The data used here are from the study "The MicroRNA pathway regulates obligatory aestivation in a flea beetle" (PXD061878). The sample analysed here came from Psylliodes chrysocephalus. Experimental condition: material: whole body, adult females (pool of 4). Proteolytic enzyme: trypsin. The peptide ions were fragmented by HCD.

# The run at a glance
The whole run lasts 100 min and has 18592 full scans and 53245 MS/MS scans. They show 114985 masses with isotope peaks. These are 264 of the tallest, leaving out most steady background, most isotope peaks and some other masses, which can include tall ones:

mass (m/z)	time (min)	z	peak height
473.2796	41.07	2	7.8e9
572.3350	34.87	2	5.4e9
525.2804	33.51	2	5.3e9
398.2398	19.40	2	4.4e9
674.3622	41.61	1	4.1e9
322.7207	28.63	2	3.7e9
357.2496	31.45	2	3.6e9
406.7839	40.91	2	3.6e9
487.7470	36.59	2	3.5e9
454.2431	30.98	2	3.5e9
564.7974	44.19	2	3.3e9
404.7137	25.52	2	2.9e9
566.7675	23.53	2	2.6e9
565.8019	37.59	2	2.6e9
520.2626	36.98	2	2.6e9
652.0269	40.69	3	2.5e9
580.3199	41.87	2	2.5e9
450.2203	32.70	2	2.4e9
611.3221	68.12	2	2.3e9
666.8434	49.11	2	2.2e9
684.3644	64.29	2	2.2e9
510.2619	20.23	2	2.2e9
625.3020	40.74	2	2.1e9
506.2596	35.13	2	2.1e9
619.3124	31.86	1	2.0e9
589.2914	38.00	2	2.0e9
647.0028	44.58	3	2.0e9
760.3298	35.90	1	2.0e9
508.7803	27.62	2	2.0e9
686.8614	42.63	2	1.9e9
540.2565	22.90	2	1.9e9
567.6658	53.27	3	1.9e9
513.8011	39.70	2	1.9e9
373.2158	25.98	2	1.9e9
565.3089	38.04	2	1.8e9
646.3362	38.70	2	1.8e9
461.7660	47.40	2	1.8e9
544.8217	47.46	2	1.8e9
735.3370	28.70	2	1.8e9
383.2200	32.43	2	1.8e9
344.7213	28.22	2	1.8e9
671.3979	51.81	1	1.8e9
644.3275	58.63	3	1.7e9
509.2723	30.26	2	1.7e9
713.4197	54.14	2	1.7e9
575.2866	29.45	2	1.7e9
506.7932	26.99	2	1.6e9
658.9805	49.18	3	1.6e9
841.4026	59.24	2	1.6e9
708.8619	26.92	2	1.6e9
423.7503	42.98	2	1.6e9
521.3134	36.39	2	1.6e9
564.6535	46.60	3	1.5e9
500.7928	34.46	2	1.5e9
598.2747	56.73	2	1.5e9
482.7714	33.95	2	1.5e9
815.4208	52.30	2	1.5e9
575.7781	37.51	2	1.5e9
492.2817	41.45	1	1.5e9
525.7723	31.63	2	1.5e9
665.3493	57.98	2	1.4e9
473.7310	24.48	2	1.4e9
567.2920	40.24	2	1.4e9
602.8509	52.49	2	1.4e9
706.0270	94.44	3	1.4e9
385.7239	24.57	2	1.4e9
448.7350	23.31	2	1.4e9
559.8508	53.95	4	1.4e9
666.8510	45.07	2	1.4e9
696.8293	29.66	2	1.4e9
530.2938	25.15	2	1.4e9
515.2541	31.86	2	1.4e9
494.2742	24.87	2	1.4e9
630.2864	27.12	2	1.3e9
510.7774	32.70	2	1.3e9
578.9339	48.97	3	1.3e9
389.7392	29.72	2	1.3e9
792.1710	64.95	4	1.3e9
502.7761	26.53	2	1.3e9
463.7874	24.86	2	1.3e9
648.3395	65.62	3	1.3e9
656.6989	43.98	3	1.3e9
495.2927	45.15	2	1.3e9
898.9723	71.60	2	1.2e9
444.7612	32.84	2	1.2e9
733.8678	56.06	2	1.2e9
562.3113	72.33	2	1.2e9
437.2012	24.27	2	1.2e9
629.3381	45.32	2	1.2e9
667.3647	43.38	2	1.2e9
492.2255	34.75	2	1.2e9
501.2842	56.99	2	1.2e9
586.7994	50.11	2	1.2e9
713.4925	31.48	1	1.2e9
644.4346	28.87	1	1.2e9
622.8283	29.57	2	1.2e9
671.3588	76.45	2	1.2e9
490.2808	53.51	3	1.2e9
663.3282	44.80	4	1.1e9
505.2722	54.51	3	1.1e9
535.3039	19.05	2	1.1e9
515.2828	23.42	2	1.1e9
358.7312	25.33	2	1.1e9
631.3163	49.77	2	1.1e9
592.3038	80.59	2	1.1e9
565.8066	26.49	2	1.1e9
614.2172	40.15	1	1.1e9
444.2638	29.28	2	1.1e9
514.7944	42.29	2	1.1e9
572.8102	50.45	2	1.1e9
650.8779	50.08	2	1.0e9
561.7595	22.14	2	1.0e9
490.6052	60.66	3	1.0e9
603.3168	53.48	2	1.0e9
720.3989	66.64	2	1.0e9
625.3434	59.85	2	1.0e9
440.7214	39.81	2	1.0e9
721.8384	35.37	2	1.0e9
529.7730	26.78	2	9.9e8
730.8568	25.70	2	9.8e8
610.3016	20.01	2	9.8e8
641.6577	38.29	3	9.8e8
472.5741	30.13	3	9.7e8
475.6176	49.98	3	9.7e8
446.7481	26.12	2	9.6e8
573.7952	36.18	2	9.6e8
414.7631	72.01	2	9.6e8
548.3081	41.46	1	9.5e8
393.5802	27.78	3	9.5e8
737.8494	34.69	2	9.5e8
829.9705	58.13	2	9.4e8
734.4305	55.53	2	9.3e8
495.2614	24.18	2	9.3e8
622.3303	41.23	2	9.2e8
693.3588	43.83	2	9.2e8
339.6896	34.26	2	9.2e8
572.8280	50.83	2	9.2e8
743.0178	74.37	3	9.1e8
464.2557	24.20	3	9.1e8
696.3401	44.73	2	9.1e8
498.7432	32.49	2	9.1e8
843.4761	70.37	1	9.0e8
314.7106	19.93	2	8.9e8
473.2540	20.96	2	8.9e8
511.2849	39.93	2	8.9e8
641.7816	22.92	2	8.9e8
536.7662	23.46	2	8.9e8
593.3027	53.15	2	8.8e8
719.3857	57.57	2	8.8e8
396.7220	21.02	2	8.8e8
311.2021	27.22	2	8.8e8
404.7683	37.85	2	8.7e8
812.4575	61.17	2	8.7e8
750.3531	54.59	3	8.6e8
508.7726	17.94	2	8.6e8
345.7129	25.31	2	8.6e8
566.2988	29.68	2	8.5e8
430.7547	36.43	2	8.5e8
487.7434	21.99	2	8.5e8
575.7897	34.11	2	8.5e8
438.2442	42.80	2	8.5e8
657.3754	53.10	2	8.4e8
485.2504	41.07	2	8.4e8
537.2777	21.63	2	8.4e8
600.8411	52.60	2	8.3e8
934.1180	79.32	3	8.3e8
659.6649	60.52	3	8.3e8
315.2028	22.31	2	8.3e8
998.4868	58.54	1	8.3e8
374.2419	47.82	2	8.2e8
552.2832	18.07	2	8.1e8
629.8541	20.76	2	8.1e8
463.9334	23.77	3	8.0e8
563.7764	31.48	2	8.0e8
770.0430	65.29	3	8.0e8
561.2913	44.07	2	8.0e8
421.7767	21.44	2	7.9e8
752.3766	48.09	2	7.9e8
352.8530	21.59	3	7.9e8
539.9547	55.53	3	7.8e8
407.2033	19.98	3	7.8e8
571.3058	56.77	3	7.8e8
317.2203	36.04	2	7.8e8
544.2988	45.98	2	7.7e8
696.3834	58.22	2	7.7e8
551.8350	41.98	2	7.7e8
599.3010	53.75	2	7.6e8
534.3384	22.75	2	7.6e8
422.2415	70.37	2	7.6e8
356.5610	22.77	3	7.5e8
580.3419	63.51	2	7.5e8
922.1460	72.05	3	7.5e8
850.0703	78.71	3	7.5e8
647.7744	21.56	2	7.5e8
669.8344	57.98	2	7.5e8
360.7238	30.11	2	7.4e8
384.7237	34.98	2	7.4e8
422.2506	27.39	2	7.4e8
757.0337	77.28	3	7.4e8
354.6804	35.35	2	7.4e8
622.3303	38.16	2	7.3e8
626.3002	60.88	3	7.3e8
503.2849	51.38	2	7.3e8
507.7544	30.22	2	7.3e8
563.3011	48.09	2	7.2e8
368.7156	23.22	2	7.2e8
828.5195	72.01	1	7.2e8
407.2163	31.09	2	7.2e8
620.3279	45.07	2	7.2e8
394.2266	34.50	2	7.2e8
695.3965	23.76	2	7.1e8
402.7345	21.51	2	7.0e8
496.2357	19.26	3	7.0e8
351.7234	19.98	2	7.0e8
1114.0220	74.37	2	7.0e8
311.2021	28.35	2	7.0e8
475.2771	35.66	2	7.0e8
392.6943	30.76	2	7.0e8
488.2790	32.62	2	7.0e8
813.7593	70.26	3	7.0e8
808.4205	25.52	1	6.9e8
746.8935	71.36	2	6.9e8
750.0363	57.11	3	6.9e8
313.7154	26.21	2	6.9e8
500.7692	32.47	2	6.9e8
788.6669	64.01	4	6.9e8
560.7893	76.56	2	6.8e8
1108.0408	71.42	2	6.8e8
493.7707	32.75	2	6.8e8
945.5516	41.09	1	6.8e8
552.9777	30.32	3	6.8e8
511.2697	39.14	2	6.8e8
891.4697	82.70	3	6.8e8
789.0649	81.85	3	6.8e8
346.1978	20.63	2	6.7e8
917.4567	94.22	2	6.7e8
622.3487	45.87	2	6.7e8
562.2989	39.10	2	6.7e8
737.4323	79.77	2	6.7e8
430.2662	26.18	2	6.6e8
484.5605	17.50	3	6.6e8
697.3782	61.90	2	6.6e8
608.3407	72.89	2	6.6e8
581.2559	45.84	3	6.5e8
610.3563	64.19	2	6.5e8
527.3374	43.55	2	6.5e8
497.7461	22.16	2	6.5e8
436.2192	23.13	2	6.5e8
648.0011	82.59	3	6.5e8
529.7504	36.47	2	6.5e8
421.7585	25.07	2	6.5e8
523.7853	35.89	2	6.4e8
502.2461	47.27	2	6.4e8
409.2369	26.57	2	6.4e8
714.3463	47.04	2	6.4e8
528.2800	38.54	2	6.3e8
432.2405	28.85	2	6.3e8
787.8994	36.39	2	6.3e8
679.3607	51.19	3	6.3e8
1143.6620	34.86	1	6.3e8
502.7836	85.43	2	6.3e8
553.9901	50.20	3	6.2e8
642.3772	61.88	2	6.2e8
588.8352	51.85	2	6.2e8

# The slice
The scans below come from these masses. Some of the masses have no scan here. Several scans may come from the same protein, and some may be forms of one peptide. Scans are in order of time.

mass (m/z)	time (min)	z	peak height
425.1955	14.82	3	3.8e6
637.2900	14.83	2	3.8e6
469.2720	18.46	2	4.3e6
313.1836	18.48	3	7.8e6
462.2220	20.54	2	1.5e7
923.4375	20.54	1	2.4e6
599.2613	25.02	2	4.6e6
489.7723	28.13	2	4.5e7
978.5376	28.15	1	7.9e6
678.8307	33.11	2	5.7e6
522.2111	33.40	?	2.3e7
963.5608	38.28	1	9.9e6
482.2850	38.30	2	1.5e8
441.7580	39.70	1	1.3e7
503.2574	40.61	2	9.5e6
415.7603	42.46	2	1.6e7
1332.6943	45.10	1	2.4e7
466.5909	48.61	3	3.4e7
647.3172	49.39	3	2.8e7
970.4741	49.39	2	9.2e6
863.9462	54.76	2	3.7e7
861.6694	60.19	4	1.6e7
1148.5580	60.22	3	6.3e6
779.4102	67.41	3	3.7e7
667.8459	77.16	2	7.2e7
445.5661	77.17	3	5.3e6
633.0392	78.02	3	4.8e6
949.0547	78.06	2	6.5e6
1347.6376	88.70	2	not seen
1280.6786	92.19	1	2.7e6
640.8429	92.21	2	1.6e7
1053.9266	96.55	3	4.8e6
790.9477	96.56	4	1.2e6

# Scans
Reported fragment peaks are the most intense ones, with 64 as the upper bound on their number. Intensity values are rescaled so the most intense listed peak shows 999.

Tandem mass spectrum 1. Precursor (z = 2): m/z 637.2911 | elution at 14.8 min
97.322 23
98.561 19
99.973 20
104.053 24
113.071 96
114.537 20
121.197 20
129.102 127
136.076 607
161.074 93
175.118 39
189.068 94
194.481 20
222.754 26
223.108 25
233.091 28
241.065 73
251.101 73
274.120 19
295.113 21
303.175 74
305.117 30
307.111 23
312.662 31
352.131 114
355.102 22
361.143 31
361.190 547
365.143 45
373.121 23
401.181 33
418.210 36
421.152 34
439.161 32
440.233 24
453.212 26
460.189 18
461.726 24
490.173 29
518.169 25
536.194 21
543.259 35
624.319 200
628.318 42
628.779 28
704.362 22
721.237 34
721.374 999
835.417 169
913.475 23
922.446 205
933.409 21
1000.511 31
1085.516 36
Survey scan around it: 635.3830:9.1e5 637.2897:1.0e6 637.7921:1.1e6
Assignment: GMYSNPPSHGAR - very strong, 99%
Fragment ions:
  721.374 y7+
  136.076 immonium Y
  361.190 y7++
  922.446 y9+
  624.319 y6+
  835.417 y8+
  352.131 b3+
  189.068 b2+
  161.074 a2+
  303.175 y3+
  251.101 int YS
  365.143 int YSN
  175.118 y1+
  1085.516 y10+
  418.210 y8++
  543.259 y10++
  421.152 b4-H2O+
  439.161 b4+
  312.662 y6++
  233.091 int YS-H2O
  628.779 prec-NH3++
  453.212 y9-NH3++
  223.108 int YS-CO
  104.053 immonium M
  461.726 y9++
  440.233 y4+

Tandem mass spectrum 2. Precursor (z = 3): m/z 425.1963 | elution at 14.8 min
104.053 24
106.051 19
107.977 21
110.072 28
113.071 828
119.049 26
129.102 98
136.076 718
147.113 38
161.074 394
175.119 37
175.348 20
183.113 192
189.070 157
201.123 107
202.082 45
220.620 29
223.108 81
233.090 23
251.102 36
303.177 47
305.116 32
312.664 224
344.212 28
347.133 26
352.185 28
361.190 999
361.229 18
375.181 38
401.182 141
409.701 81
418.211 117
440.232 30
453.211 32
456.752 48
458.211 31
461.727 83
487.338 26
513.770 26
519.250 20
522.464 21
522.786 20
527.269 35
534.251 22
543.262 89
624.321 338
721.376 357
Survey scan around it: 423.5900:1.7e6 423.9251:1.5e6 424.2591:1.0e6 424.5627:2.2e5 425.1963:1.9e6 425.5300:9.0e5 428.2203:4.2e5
The same neutral mass as scan 1, in a different charge state and at about the same time. Shared peaks include scan 1's y4+, y6+, y6++, y7+, y7++, y8++, y9++ and y10++.
Assignment: GMYSNPPSHGAR - very strong, 99%
Fragment ions:
  361.190 y7++
  136.076 immonium Y
  161.074 a2+
  721.376 y7+
  624.321 y6+
  312.664 y6++
  189.070 b2+
  418.211 y8++
  543.262 y10++
  461.727 y9++
  223.108 int YS-CO
  409.701 y8-NH3++
  303.177 y3+
  202.082 int SN
  175.119 y1+
  251.102 int YS
  527.269 y5+
  453.211 y9-NH3++
  440.232 y4+
  220.620 y4++
  352.185 y7-H2O++
  110.072 immonium H
  104.053 immonium M
  233.090 int YS-H2O
  534.251 y10-H2O++

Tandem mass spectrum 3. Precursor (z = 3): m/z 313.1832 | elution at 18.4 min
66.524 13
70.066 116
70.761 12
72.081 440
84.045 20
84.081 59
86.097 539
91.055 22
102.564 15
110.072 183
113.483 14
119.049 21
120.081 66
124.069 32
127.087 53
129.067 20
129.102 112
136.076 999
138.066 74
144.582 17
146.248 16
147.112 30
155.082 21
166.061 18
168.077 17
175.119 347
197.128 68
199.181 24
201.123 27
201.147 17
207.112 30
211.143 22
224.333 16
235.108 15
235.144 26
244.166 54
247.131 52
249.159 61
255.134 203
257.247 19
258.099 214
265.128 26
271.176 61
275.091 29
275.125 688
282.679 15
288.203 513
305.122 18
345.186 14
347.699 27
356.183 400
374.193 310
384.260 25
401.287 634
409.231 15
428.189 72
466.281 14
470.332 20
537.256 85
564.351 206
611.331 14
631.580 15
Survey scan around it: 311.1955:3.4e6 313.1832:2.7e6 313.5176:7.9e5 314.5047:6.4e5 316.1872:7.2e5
Assignment: HHVYLLR - very strong, 99%
Fragment ions:
  136.076 immonium Y
  275.125 b2+
  401.287 y3+
  86.097 immonium L/I
  288.203 y2+
  72.081 immonium V
  356.183 b3-H2O+
  175.119 y1+
  374.193 b3+
  564.351 y4+
  110.072 immonium H
  537.256 b4+
  138.066 b2++
  271.176 y2-NH3+
  247.131 a2+
  384.260 y3-NH3+
  201.147 y3++
  282.679 y4++

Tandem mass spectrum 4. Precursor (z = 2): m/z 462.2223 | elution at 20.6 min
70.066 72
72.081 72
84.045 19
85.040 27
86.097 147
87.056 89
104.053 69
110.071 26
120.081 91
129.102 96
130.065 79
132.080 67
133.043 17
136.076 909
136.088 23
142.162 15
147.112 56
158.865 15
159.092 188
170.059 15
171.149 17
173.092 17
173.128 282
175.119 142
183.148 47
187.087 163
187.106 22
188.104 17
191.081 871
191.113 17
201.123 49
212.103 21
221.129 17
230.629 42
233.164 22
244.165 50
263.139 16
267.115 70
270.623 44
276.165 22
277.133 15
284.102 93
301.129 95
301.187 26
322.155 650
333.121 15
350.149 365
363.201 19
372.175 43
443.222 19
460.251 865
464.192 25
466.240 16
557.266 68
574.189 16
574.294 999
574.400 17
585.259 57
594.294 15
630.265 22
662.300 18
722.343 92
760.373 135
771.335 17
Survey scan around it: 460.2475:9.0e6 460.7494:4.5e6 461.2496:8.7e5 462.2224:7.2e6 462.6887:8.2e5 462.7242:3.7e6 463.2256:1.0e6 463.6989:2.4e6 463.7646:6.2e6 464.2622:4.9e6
Assignment: YWNPSTR - very strong, 99%
Fragment ions:
  574.294 y5+
  136.076 immonium Y
  460.251 y4+
  322.155 a2+
  350.149 b2+
  159.092 immonium W
  175.119 y1+
  760.373 y6+
  301.129 int WN
  87.056 immonium N
  70.066 immonium P
  557.266 y5-NH3+
  372.175 y6-NH3++
  230.629 y4++
  464.192 b3+
  630.265 b5-H2O+
  276.165 y2+
  212.103 int NP
  363.201 y3+
  443.222 y4-NH3+

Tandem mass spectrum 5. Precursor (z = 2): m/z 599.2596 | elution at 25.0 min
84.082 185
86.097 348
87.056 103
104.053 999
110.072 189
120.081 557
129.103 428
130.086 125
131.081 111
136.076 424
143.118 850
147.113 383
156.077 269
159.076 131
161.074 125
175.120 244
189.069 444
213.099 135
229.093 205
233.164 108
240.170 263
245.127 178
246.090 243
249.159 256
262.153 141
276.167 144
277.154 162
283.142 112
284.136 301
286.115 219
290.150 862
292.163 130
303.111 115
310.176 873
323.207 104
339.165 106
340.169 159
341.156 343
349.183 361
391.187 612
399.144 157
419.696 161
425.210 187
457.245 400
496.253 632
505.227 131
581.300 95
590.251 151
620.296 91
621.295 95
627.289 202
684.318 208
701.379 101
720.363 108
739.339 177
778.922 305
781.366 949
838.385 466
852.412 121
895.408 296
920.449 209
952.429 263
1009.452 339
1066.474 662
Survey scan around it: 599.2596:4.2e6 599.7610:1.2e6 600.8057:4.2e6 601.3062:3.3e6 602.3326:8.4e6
Assignment: MGGGGGPGMFSSR - very strong, 99%
Fragment ions:
  104.053 immonium M
  781.366 y7+
  1066.474 y12+
  496.253 y4+
  391.187 y7++
  120.081 immonium F
  838.385 y8+
  189.069 b2+
  349.183 y3+
  1009.452 y11+
  895.408 y9+
  952.429 y10+
  175.120 y1+
  246.090 b3+
  684.318 y6+
  229.093 int GGGG
  627.289 y5+
  245.127 y2-NH3+
  419.696 y8++
  399.144 b6-H2O+
  590.251 prec-H2O++
  262.153 y2+
  505.227 y11++
  161.074 a2+
  303.111 b4+

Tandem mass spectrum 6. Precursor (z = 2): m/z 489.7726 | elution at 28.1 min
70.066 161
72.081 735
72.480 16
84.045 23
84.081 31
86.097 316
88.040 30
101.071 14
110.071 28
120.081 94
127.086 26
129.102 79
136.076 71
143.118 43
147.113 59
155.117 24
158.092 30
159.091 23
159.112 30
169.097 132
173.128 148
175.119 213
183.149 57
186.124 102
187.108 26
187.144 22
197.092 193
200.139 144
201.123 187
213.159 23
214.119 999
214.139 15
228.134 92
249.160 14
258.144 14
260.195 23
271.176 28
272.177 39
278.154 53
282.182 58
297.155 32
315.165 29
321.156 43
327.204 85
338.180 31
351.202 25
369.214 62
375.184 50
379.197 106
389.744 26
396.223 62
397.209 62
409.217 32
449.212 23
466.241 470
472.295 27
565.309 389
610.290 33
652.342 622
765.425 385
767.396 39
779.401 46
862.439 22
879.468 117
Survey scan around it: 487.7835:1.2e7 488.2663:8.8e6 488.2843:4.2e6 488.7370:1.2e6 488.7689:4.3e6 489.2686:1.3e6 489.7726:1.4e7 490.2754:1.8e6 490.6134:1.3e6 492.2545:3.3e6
Assignment: VNLSVGAYR - very strong, 99%
Fragment ions:
  214.119 b2+
  72.081 immonium V
  652.342 y6+
  466.241 y4+
  565.309 y5+
  765.425 y7+
  86.097 immonium L/I
  175.119 y1+
  197.092 b2-NH3+
  201.123 int LS
  173.128 int LS-CO
  200.139 int NL-CO
  169.097 int SV-H2O
  879.468 y8+
  186.124 a2+
  228.134 int NL
  327.204 b3+
  136.076 immonium Y
  397.209 b4-NH3+
  396.223 b4-H2O+
  321.156 y2-NH3+
  409.217 y3+
  297.155 int NLS-H2O
  338.180 y2+
  159.112 int SV-CO
  158.092 y1-NH3+
  315.165 int NLS
  187.108 int SV
  449.212 y4-NH3+
  862.439 y8-NH3+

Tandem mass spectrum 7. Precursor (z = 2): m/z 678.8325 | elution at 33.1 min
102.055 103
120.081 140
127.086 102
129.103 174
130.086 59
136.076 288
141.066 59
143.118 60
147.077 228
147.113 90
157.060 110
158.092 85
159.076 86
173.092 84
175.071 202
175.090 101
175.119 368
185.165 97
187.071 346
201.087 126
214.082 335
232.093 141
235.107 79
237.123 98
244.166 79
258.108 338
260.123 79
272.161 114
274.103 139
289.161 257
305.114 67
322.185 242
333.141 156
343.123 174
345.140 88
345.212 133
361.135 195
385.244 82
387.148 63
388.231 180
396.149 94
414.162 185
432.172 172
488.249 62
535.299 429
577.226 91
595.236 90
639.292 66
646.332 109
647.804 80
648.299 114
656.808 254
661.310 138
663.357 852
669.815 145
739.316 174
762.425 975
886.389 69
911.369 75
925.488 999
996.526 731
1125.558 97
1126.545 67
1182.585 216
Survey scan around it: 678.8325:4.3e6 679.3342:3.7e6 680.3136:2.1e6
Assignment: SSGEAYVQFVNR - very strong, 99%
Fragment ions:
  925.488 y7+
  762.425 y6+
  663.357 y5+
  996.526 y8+
  535.299 y4+
  175.119 y1+
  187.071 int GE
  258.108 int GEA
  214.082 b3-H2O+
  136.076 immonium Y
  289.161 y2+
  147.077 a2+
  1182.585 y10+
  175.071 b2+
  361.135 b4+
  414.162 b5-H2O+
  388.231 y3+
  343.123 b4-H2O+
  432.172 b5+
  333.141 a4+
  232.093 b3+
  120.081 immonium F
  274.103 int SGE
  201.087 int EA
  157.060 b2-H2O+
  646.332 y5-NH3+
  102.055 immonium E
  1125.558 y9+
  577.226 b6-H2O+
  595.236 b6+
  345.140 int SGEA
  159.076 int GE-CO
  158.092 y1-NH3+
  173.092 int EA-CO
  235.107 int AY

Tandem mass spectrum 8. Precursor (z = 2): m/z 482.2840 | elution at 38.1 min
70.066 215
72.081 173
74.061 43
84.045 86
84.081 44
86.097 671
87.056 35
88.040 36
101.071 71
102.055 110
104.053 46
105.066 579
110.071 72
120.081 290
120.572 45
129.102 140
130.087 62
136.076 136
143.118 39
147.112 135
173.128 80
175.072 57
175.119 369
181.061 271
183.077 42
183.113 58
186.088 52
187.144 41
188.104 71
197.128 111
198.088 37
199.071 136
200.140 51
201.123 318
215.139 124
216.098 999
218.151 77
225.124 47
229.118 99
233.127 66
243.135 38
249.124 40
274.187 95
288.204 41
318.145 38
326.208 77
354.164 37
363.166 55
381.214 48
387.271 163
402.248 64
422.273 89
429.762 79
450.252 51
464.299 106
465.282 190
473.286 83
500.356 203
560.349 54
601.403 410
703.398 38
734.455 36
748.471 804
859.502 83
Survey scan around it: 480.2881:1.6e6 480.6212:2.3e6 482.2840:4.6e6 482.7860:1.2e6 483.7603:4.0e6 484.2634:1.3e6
Assignment: SQFTLIVR - very strong, 99%
Fragment ions:
  216.098 b2+
  748.471 y6+
  86.097 immonium L/I
  601.403 y5+
  175.119 y1+
  120.081 immonium F
  500.356 y4+
  72.081 immonium V
  387.271 y3+
  199.071 b2-NH3+
  215.139 int TL
  197.128 int TL-H2O
  274.187 y2+
  84.045 immonium Q-NH3
  859.502 y7-NH3+
  429.762 y7-H2O++
  101.071 immonium Q
  188.104 a2+
  363.166 b3+
  74.061 immonium T
  187.144 int TL-CO
  249.124 int FT
  198.088 b2-H2O+

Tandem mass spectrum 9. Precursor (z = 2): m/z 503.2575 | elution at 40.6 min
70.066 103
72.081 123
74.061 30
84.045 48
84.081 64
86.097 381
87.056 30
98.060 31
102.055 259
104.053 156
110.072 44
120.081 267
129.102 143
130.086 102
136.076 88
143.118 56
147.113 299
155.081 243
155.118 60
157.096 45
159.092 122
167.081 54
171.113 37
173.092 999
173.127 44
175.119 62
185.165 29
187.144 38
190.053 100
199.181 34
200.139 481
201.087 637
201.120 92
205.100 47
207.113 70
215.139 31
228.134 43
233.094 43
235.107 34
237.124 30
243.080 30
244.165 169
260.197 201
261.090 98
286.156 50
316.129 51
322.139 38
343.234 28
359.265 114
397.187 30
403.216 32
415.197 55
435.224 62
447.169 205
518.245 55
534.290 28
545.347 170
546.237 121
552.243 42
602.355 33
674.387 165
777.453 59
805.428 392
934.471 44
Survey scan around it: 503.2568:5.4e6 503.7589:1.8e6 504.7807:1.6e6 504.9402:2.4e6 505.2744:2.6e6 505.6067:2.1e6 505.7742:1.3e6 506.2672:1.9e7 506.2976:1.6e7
Assignment: AEMEWVIK - very strong, 99%
Fragment ions:
  173.092 a2+
  201.087 b2+
  805.428 y6+
  86.097 immonium L/I
  147.113 y1+
  102.055 immonium E
  447.169 int MEW
  260.197 y2+
  545.347 y4+
  674.387 y5+
  104.053 immonium M
  129.102 y1-H2O+
  72.081 immonium V
  159.092 immonium W
  546.237 int MEWV
  359.265 y3+
  130.086 y1-NH3+
  261.090 int EM
  84.081 immonium K-NH3
  415.197 int EWV
  316.129 int EW
  286.156 int WV
  84.045 immonium E-H2O
  934.471 y7+
  233.094 int EM-CO
  403.216 y6++
  397.187 int EWV-H2O
  243.080 int EM-H2O

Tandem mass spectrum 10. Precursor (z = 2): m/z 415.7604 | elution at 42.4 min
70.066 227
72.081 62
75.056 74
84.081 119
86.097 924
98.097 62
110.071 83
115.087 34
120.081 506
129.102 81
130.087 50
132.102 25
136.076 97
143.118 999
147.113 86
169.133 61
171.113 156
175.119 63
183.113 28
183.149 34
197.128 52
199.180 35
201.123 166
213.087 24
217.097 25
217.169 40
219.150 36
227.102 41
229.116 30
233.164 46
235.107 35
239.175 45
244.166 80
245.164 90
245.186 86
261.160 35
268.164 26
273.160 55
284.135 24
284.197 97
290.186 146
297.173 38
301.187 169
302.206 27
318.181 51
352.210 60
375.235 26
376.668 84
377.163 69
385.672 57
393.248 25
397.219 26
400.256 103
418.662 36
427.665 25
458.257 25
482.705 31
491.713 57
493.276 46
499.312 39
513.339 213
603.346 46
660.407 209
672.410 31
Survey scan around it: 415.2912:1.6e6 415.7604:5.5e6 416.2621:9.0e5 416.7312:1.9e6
Assignment: KSIALGNK - very weak, 25%
Fragment ions:
  86.097 immonium L/I
  513.339 b5+
  84.081 immonium K-NH3
  400.256 b4+
  147.113 y1+
  129.102 y1-H2O+
  318.181 y3+
  130.087 y1-NH3+

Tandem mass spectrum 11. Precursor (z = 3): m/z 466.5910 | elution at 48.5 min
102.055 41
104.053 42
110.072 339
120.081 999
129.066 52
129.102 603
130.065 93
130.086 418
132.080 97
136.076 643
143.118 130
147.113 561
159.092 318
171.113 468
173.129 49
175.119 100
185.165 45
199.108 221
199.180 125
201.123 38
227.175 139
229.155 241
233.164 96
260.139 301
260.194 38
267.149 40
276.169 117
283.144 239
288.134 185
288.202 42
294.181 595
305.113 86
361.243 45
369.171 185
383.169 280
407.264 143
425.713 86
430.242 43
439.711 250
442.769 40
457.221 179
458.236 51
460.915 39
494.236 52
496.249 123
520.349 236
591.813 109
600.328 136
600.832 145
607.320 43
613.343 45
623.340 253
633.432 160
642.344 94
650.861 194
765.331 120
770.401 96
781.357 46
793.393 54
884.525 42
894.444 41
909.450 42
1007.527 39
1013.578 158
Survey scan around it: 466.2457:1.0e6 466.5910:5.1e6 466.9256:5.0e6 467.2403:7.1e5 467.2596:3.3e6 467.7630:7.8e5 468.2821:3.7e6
Assignment: PTWENHLLIFK - very strong, 99%
Fragment ions:
  120.081 immonium F
  129.102 y1-H2O+
  294.181 y2+
  147.113 y1+
  171.113 a2+
  130.086 y1-NH3+
  110.072 immonium H
  159.092 immonium W
  260.139 int TW-CO
  383.169 b6++
  439.711 b7++
  520.349 y4+
  199.108 b2+
  650.861 y10++
  288.134 int TW
  633.432 y5+
  1013.578 y8+
  600.832 y9++ iso1
  407.264 y3+
  227.175 int LL
  600.328 y9++
  199.180 int LL-CO
  496.249 b8++
  765.331 b6+
  276.169 y2-H2O+
  591.813 y9-NH3++
  642.344 y10-NH3++
  494.236 int ENHL
  102.055 immonium E
  442.769 y7++
  460.915 prec-NH3+++

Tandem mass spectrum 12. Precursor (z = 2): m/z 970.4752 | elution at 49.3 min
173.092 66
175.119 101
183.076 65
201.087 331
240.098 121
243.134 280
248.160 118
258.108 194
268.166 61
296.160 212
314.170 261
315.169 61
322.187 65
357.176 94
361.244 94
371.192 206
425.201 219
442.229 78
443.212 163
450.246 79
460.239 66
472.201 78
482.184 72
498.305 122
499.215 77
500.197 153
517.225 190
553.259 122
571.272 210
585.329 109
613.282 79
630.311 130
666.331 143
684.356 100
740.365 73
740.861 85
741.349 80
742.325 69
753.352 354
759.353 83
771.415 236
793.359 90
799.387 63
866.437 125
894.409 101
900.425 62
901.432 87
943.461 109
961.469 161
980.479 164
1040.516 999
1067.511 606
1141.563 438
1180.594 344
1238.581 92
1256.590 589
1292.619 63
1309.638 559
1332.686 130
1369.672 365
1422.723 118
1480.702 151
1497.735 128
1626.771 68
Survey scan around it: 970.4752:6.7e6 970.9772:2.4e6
Assignment: EALEQLDTPGDWSHLTK - very strong, 99%
Fragment ions:
  1040.516 y9+
  1256.590 y11+
  1141.563 y10+
  1369.672 y12+
  201.087 b2+
  243.134 int LE
  314.170 b3+
  771.415 y6+
  425.201 b4-H2O+
  296.160 b3-H2O+
  571.272 b5+
  371.192 int LEQ
  258.108 int EQ
  443.212 b4+
  961.469 prec-H2O++
  1480.702 y13-NH3+
  1497.735 y13+
  553.259 b5-H2O+
  498.305 y4+
  240.098 int EQ-H2O
  248.160 y2+
  943.461 y8+
  585.329 y5+
  684.356 b6+
  361.244 y3+
  357.176 int QLD
  1238.581 y11-H2O+
  740.861 y13-NH3++
  442.229 int ALEQ
  740.365 y13-H2O++
  1626.771 y14+
  173.092 a2+
  183.076 b2-H2O+
  799.387 b7+
  900.425 b8+

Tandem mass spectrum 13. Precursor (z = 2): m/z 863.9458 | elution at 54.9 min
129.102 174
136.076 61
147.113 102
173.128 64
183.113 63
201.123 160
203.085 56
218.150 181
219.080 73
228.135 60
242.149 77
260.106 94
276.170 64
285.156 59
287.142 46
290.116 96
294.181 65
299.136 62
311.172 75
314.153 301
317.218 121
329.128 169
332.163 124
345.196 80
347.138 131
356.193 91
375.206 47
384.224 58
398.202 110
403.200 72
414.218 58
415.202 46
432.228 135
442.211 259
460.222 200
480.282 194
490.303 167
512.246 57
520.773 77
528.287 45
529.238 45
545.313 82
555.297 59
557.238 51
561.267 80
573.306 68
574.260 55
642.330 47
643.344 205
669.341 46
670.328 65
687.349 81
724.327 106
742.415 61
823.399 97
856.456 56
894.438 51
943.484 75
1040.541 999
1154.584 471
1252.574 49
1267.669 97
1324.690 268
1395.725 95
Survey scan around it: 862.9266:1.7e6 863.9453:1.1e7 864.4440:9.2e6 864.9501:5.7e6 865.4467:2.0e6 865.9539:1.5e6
Assignment: ISMAGLNPSNVYYVAK - very strong, 99%
Fragment ions:
  1040.541 y9+
  1154.584 y10+
  314.153 b3-H2O+
  1324.690 y12+
  442.211 b5-H2O+
  643.344 y5+
  460.222 b5+
  480.282 y4+
  218.150 y2+
  129.102 y1-H2O+
  201.123 b2+
  432.228 a5+
  347.138 int SMAG
  332.163 b3+
  317.218 y3+
  398.202 int PSNV
  724.327 int PSNVYY
  147.113 y1+
  1267.669 y11+
  290.116 int SMA
  1395.725 y13+
  260.106 int MAG
  356.193 int AGLN
  545.313 a6+
  687.349 b7+
  561.267 int PSNVY
  242.149 int AGL
  520.773 y9++
  943.484 y8+
  219.080 int SM
  403.200 b4+
  573.306 b6+
  670.328 b7-NH3+
  173.128 a2+
  183.113 b2-H2O+
  299.136 int NPS
  742.415 y6+
  136.076 immonium Y
  228.135 int LN
  555.297 b6-H2O+
  285.156 int GLN
  203.085 int MA
  856.456 y7+
  375.206 a4+
  669.341 b7-H2O+

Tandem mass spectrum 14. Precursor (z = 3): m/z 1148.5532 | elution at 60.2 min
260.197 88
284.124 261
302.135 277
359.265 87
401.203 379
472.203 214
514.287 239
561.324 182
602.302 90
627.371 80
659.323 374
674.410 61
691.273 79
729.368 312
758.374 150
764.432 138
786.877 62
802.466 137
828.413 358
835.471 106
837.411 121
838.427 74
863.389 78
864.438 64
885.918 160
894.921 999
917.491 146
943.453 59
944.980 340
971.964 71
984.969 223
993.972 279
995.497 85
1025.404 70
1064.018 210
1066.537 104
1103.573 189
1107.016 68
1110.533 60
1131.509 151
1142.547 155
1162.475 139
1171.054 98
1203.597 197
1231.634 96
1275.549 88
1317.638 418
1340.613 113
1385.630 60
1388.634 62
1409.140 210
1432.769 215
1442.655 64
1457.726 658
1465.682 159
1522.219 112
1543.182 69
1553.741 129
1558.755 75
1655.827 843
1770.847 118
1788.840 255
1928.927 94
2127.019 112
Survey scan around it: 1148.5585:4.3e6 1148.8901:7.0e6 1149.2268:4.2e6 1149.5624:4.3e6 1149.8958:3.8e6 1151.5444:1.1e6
Assignment: DSVVILHAC[+57.0215]AHNPTGTDPTPEQWDQISDVIK - very strong, 99%
Fragment ions:
  894.921 b17++
  1655.827 y14+
  1457.726 y12+
  1317.638 b12+
  401.203 b4+
  659.323 b12++
  828.413 y14++
  729.368 y12++
  993.972 b19++
  302.135 b3+
  284.124 b3-H2O+
  1788.840 b17+
  514.287 b5+
  984.969 b19-H2O++
  472.203 int PTGTD
  1064.018 y19++
  1409.140 y25++
  1203.597 b11+
  1103.573 y9+
  561.324 y5+
  1465.682 y26++
  1142.547 prec-H2O+++
  758.374 b14++
  917.491 y8+
  764.432 b7+
  802.466 y7+
  837.411 b16++
  1770.847 y15+
  1340.613 y24++
  2127.019 y19+
  1522.219 y27++
  835.471 b8+
  1066.537 b10+
  1171.054 b22++
  1231.634 y10+
  1928.927 y17+
  602.302 b11++
  260.197 y2+
  359.265 y3+
  995.497 b9+
  627.371 b6+
  1558.755 y13+
  1107.016 b21++
  786.877 b15++
  674.410 y6+
  1385.630 b25++
  943.453 b18++

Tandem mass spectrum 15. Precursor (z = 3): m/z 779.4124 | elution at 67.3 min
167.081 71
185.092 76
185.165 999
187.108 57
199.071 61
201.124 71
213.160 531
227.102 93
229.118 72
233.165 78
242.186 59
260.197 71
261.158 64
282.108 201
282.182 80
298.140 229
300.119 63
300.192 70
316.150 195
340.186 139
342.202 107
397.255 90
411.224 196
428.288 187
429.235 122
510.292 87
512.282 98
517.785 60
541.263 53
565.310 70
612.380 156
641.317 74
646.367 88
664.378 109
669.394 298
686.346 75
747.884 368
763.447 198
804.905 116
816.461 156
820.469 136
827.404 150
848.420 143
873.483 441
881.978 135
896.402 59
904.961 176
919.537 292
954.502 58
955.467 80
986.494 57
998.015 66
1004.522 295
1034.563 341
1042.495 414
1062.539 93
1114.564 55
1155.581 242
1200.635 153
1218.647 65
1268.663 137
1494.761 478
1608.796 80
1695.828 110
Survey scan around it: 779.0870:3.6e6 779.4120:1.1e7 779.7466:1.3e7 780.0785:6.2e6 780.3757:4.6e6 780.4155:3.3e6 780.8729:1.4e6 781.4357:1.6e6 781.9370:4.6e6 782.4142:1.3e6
Assignment: IVESVLSNPELLSQWEDHIK - very strong, 99%
Fragment ions:
  185.165 a2+
  213.160 b2+
  1494.761 y12+
  1042.495 y8+
  747.884 y12++
  1155.581 y9+
  298.140 int VES-H2O
  411.224 b4-H2O+
  316.150 int VES
  904.961 y15++
  827.404 y6+
  848.420 y14++
  340.186 int PEL
  1268.663 y10+
  429.235 b4+
  804.905 y13++
  1695.828 y14+
  342.202 b3+
  512.282 y4+
  1062.539 y18++
  227.102 int PE
  397.255 y3+
  510.292 b5-H2O+
  282.182 int SVL-H2O
  1608.796 y13+
  955.467 y7+
  229.118 int VE
  201.124 int LS
  260.197 y2+
  300.192 int SVL
  998.015 y17++
  242.186 y2-H2O+
  954.502 y16++
  187.108 int SV

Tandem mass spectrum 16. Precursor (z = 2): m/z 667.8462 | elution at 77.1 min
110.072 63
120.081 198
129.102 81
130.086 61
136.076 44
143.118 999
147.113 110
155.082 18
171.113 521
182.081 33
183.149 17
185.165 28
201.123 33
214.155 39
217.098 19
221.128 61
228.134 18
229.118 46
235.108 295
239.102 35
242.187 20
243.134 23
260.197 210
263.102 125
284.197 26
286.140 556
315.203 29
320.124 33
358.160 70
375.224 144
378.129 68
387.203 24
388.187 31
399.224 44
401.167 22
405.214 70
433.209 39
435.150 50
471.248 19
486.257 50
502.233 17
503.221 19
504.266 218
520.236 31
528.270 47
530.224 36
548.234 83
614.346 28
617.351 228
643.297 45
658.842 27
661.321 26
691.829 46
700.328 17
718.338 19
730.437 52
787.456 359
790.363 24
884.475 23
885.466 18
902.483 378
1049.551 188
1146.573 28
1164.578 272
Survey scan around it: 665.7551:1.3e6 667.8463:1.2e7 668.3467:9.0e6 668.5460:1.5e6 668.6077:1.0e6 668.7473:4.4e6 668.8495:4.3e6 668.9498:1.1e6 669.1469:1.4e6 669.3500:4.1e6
Assignment: GLDFDGLIEDLK - very strong, 99%
Fragment ions:
  143.118 a2+
  286.140 b3+
  171.113 b2+
  902.483 y8+
  787.456 y7+
  235.108 int DF-CO
  1164.578 y10+
  617.351 y5+
  504.266 y4+
  260.197 y2+
  120.081 immonium F
  1049.551 y9+
  375.224 y3+
  263.102 int DF
  147.113 y1+
  548.234 b5+
  129.102 y1-H2O+
  405.214 a4+
  358.160 int IED
  378.129 int DFD
  130.086 y1-NH3+
  730.437 y6+
  486.257 y4-H2O+
  435.150 int DFDG
  229.118 int LD
  399.224 int DGLI
  433.209 b4+
  530.224 b5-H2O+
  320.124 int FDG
  201.123 int LD-CO
  520.236 a5+
  1146.573 y10-H2O+
  658.842 prec-H2O++
  284.197 int GLI
  884.475 y8-H2O+
  243.134 int IE
  242.187 y2-H2O+
  471.248 int LIED
  718.338 b7+
  700.328 b7-H2O+

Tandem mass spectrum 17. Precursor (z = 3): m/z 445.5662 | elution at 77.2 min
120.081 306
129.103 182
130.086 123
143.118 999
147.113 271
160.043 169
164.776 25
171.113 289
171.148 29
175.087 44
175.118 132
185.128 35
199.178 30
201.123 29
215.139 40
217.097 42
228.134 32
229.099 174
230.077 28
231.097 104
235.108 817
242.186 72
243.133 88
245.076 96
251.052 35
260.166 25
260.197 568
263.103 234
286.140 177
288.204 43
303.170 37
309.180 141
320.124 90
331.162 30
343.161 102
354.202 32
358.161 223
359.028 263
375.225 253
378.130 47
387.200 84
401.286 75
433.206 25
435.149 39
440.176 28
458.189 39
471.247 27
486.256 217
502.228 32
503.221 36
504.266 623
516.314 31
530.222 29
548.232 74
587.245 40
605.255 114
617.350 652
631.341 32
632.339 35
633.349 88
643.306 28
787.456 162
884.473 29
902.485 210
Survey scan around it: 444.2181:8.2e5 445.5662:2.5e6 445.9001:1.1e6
The same neutral mass as scan 16, in a different charge state and at about the same time. The peaks in common include scan 16's b5+, y1+, y2+, y3+, y4+, y5+, y7+ and y8+.
Assignment: GLDFDGLIEDLK - very strong, 99%
Fragment ions:
  143.118 a2+
  235.108 int DF-CO
  617.350 y5+
  504.266 y4+
  260.197 y2+
  120.081 immonium F
  171.113 b2+
  147.113 y1+
  375.225 y3+
  263.103 int DF
  358.161 int IED
  486.256 y4-H2O+
  902.485 y8+
  129.103 y1-H2O+
  286.140 b3+
  787.456 y7+
  309.180 y5++
  130.086 y1-NH3+
  605.255 b6+
  245.076 int ED
  320.124 int FDG
  243.133 int IE
  548.232 b5+
  242.186 y2-H2O+
  378.130 int DFD
  215.139 int IE-CO
  587.245 b6-H2O+
  435.149 int DFDG
  530.222 b5-H2O+
  884.473 y8-H2O+
  471.247 int LIED
  433.206 b4+

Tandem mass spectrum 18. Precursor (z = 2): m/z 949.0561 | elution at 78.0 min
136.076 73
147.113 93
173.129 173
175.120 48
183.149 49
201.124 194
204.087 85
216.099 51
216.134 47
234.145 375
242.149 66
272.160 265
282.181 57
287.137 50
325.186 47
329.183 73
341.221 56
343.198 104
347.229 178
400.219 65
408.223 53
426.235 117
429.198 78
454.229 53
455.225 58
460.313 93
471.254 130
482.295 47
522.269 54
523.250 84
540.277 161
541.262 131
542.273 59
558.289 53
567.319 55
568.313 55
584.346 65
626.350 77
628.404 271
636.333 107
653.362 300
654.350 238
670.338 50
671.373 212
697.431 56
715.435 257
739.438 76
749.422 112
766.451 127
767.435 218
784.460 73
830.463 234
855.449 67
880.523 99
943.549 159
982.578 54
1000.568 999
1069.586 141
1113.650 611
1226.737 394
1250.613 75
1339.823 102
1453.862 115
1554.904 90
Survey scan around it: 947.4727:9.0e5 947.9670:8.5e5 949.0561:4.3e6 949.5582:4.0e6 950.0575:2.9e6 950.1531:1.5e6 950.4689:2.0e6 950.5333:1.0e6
Assignment: SIAATNLLLGLDSPALISK - very strong, 99%
Fragment ions:
  1000.568 y10+
  1113.650 y11+
  1226.737 y12+
  234.145 y2+
  653.362 b7-H2O+
  628.404 y6+
  272.160 b3+
  715.435 y7+
  654.350 b7-NH3+
  830.463 y8+
  767.435 b8-NH3+
  671.373 b7+
  201.124 b2+
  347.229 y3+
  173.129 a2+
  540.277 b6-H2O+
  943.549 y9+
  541.262 b6-NH3+
  766.451 b8-H2O+
  426.235 b5-H2O+
  1453.862 y14+
  343.198 b4+
  1339.823 y13+
  880.523 b9-NH3+
  147.113 y1+
  460.313 y4+
  1554.904 y15+
  784.460 b8+
  329.183 int TNL
  400.219 int ATNL
  282.181 int PAL
  697.431 y7-H2O+
  341.221 int NLL
  558.289 b6+
  216.099 int TN
  287.137 int ATN
  325.186 b4-H2O+
  216.134 y2-H2O+
  482.295 int PALIS

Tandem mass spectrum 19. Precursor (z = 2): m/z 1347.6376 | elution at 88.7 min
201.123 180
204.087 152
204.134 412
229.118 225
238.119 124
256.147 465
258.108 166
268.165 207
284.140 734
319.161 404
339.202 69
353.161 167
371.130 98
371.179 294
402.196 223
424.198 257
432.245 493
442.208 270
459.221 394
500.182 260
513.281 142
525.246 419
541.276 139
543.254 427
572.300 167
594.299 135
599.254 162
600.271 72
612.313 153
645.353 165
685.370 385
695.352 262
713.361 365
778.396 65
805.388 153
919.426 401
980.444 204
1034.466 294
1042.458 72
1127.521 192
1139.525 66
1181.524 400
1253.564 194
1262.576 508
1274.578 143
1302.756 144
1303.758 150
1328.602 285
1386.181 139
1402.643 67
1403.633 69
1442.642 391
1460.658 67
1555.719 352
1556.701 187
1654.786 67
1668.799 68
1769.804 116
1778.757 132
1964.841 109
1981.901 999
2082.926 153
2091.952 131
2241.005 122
Assignment: GLPWSATPDDVLNFFDNC[+57.0215]NVLDGK - strong, 90%
Fragment ions:
  1981.901 y17+
  284.140 int PW
  1262.576 y22++
  432.245 y4+
  543.254 int PWSAT
  204.134 y2+
  319.161 y3+
  919.426 y8+
  1181.524 y10+
  1442.642 y12+
  685.370 a7+
  713.361 b7+
  1555.719 y13+
  1034.466 y9+
  1328.602 y11+
  442.208 int PWSA
  695.352 b7-H2O+
  229.118 int LD
  268.165 b3+
  1253.564 y22-H2O++
  201.123 int LD-CO
  645.353 y6+
  2082.926 y18+
  805.388 y7+
  612.313 b6+
  513.281 a5+
  541.276 b5+
  594.299 b6-H2O+
  2241.005 y20+
  1769.804 y15+
  1654.786 y14+

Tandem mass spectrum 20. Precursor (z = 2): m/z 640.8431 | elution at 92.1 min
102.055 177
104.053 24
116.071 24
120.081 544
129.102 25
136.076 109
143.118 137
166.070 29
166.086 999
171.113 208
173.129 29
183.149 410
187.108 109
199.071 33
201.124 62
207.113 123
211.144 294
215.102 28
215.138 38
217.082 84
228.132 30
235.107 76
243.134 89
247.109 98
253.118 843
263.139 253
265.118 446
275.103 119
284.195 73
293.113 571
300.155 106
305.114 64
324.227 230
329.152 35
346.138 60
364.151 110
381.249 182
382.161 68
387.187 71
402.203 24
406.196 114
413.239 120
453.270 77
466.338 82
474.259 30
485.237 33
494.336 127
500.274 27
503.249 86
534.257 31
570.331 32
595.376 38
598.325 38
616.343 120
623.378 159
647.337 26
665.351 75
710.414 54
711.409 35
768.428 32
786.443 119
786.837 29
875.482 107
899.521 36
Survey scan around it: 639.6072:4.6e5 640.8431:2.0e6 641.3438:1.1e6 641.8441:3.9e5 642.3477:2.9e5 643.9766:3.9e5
Assignment: EYLPILGLESF - very strong, 99%
Fragment ions:
  166.086 y1+
  253.118 y2+
  293.113 b2+
  120.081 immonium F
  265.118 a2+
  183.149 int LP-CO
  211.144 int LP
  324.227 int LPI
  171.113 int LG
  381.249 int PILG
  102.055 a1+
  623.378 int PILGLE
  143.118 int LG-CO
  494.336 int PILGL
  413.239 int LGLE
  786.443 b7+
  275.103 b2-H2O+
  406.196 b3+
  364.151 y3-H2O+
  136.076 immonium Y
  875.482 y8+
  300.155 int GLE
  243.134 int LE
  503.249 b4+
  217.082 int ES
  235.107 y2-H2O+
  665.351 y6+
  284.195 int ILG
  387.187 int GLES
  382.161 y3+
  598.325 b5-H2O+
  215.138 int LE-CO
  899.521 b8+
  711.409 b6-H2O+
  199.071 int ES-H2O
  485.237 b4-H2O+
  768.428 b7-H2O+
  534.257 y5-H2O+
  647.337 y6-H2O+

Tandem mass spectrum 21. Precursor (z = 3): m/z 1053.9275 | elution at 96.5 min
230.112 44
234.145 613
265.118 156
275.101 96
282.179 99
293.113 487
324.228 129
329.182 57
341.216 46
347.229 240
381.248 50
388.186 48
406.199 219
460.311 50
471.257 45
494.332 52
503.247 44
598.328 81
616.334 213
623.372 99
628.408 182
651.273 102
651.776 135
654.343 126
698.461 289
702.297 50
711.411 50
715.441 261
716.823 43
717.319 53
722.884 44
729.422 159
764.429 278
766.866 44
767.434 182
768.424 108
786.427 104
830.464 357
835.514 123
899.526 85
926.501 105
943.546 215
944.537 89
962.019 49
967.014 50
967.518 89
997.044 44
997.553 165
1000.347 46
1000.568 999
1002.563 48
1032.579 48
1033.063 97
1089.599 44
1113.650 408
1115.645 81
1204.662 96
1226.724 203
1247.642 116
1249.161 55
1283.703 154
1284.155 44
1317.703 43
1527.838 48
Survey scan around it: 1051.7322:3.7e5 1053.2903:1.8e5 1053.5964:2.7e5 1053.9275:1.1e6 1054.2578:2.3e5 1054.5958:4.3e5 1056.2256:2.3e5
Assignment: EYLPILGLESFSIAATNLLLGLDSPALISK selected as M+1 - very strong, 98%
Fragment ions:
  1000.568 y10+
  234.145 y2+
  293.113 b2+
  1113.650 y11+
  830.464 y8+
  715.441 y7+
  347.229 y3+
  406.199 b3+
  943.546 y9+
  616.334 b5+
  1226.724 y12+
  628.408 y6+
  729.422 b6+
  265.118 a2+
  324.228 int LPI
  768.424 b7-H2O+
  786.427 b7+
  282.179 int PAL
  275.101 b2-H2O+
  899.526 b8+
  598.328 b5-H2O+
  329.182 int TNL
  494.332 int PILGL
  711.411 b6-H2O+
  460.311 y4+
  381.248 int PILG
  388.186 b3-H2O+
  341.216 int NLL
  503.247 b4+

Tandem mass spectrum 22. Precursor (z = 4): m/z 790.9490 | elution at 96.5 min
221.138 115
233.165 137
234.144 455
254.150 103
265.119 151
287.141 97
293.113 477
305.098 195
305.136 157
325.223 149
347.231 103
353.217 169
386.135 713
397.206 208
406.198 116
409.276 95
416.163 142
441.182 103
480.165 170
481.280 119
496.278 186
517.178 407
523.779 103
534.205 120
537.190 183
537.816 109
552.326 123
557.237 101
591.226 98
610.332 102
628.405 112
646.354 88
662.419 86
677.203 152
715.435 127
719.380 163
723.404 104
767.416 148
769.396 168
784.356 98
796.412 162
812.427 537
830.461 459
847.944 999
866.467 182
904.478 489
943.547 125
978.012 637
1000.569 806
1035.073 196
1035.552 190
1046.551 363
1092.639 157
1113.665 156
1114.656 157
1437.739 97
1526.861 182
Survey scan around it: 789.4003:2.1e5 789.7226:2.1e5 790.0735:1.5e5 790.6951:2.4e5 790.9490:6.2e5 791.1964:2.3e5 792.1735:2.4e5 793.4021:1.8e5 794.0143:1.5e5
Assignment: EYLPILGLESFSIAATNLLLGLDSPALISK selected as M+2 - strong, 90%
Fragment ions:
  1000.569 y10+
  293.113 b2+
  830.461 y8+
  234.144 y2+
  265.119 a2+
  715.435 y7+
  943.547 y9+
  406.198 b3+
  628.405 y6+
  347.231 y3+

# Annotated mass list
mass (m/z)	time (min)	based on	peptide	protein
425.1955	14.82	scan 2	GMYSNPPSHGAR	Aspartate aminotransferase (A0A9P0CRM2)
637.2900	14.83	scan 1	GMYSNPPSHGAR	Aspartate aminotransferase (A0A9P0CRM2)
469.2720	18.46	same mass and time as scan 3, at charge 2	HHVYLLR	Aspartate aminotransferase (A0A9P0CRM2)
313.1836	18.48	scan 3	HHVYLLR	Aspartate aminotransferase (A0A9P0CRM2)
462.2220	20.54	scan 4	YWNPSTR	Aspartate aminotransferase (A0A9P0CRM2)
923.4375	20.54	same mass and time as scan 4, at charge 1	YWNPSTR	Aspartate aminotransferase (A0A9P0CRM2)
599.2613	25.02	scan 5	MGGGGGPGMFSSR	RRM domain-containing protein (A0A9P0D8Q2)
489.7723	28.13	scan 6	VNLSVGAYR	Aspartate aminotransferase (A0A9P0CRM2)
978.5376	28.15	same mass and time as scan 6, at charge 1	VNLSVGAYR	Aspartate aminotransferase (A0A9P0CRM2)
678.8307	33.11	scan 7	SSGEAYVQFVNR	RRM domain-containing protein (A0A9P0D8Q2)
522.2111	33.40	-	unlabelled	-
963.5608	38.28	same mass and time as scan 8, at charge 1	SQFTLIVR	Aspartate aminotransferase (A0A9P0CRM2)
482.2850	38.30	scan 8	SQFTLIVR	Aspartate aminotransferase (A0A9P0CRM2)
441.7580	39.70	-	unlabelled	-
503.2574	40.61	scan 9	AEMEWVIK	RRM domain-containing protein (A0A9P0D8Q2)
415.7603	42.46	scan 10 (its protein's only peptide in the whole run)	KSIALGNK (only a guess)	CAF1B/HIR1 beta-propeller domain-containing protein (A0A9P0D663), if the peptide is right (rests on one peptide)
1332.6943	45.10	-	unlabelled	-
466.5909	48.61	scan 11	PTWENHLLIFK	Aspartate aminotransferase (A0A9P0CRM2)
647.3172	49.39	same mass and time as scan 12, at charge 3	EALEQLDTPGDWSHLTK	Aspartate aminotransferase (A0A9P0CRM2)
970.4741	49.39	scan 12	EALEQLDTPGDWSHLTK	Aspartate aminotransferase (A0A9P0CRM2)
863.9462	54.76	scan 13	ISMAGLNPSNVYYVAK	Aspartate aminotransferase (A0A9P0CRM2)
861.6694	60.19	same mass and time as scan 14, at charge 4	DSVVILHAC[+57.0215]AHNPTGTDPTPEQWDQISDVIK	Aspartate aminotransferase (A0A9P0CRM2)
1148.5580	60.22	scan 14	DSVVILHAC[+57.0215]AHNPTGTDPTPEQWDQISDVIK	Aspartate aminotransferase (A0A9P0CRM2)
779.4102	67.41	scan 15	IVESVLSNPELLSQWEDHIK	Aspartate aminotransferase (A0A9P0CRM2)
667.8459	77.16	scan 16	GLDFDGLIEDLK	Aspartate aminotransferase (A0A9P0CRM2)
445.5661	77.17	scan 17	GLDFDGLIEDLK	Aspartate aminotransferase (A0A9P0CRM2)
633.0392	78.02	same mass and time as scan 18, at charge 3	SIAATNLLLGLDSPALISK	Aspartate aminotransferase (A0A9P0CRM2)
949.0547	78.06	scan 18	SIAATNLLLGLDSPALISK	Aspartate aminotransferase (A0A9P0CRM2)
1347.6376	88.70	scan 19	GLPWSATPDDVLNFFDNC[+57.0215]NVLDGK	RRM domain-containing protein (A0A9P0D8Q2)
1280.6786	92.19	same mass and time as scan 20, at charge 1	EYLPILGLESF	Aspartate aminotransferase (A0A9P0CRM2)
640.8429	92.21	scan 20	EYLPILGLESF	Aspartate aminotransferase (A0A9P0CRM2)
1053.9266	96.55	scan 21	EYLPILGLESFSIAATNLLLGLDSPALISK selected as M+1	Aspartate aminotransferase (A0A9P0CRM2)
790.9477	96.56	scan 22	EYLPILGLESFSIAATNLLLGLDSPALISK selected as M+2	Aspartate aminotransferase (A0A9P0CRM2)

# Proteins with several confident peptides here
- Scans 1, 2, 3, 4, 6, 8, 11, 12, 13, 14, 15, 16, 17, 18, 20, 21 and 22: 14 peptides of Aspartate aminotransferase (PSYICH_LOCUS5373, A0A9P0CRM2). These scans cover residues 31-39, 67-96, 131-141, 153-171, 176-206, 278-317, 332-348, 370-376 and 380-395 of its 408 residues.
- Scans 5, 7, 9 and 19: 4 peptides of RRM domain-containing protein (PSYICH_LOCUS14638, A0A9P0D8Q2). These scans cover residues 18-41, 92-99, 151-162 and 210-222 of its 384 residues.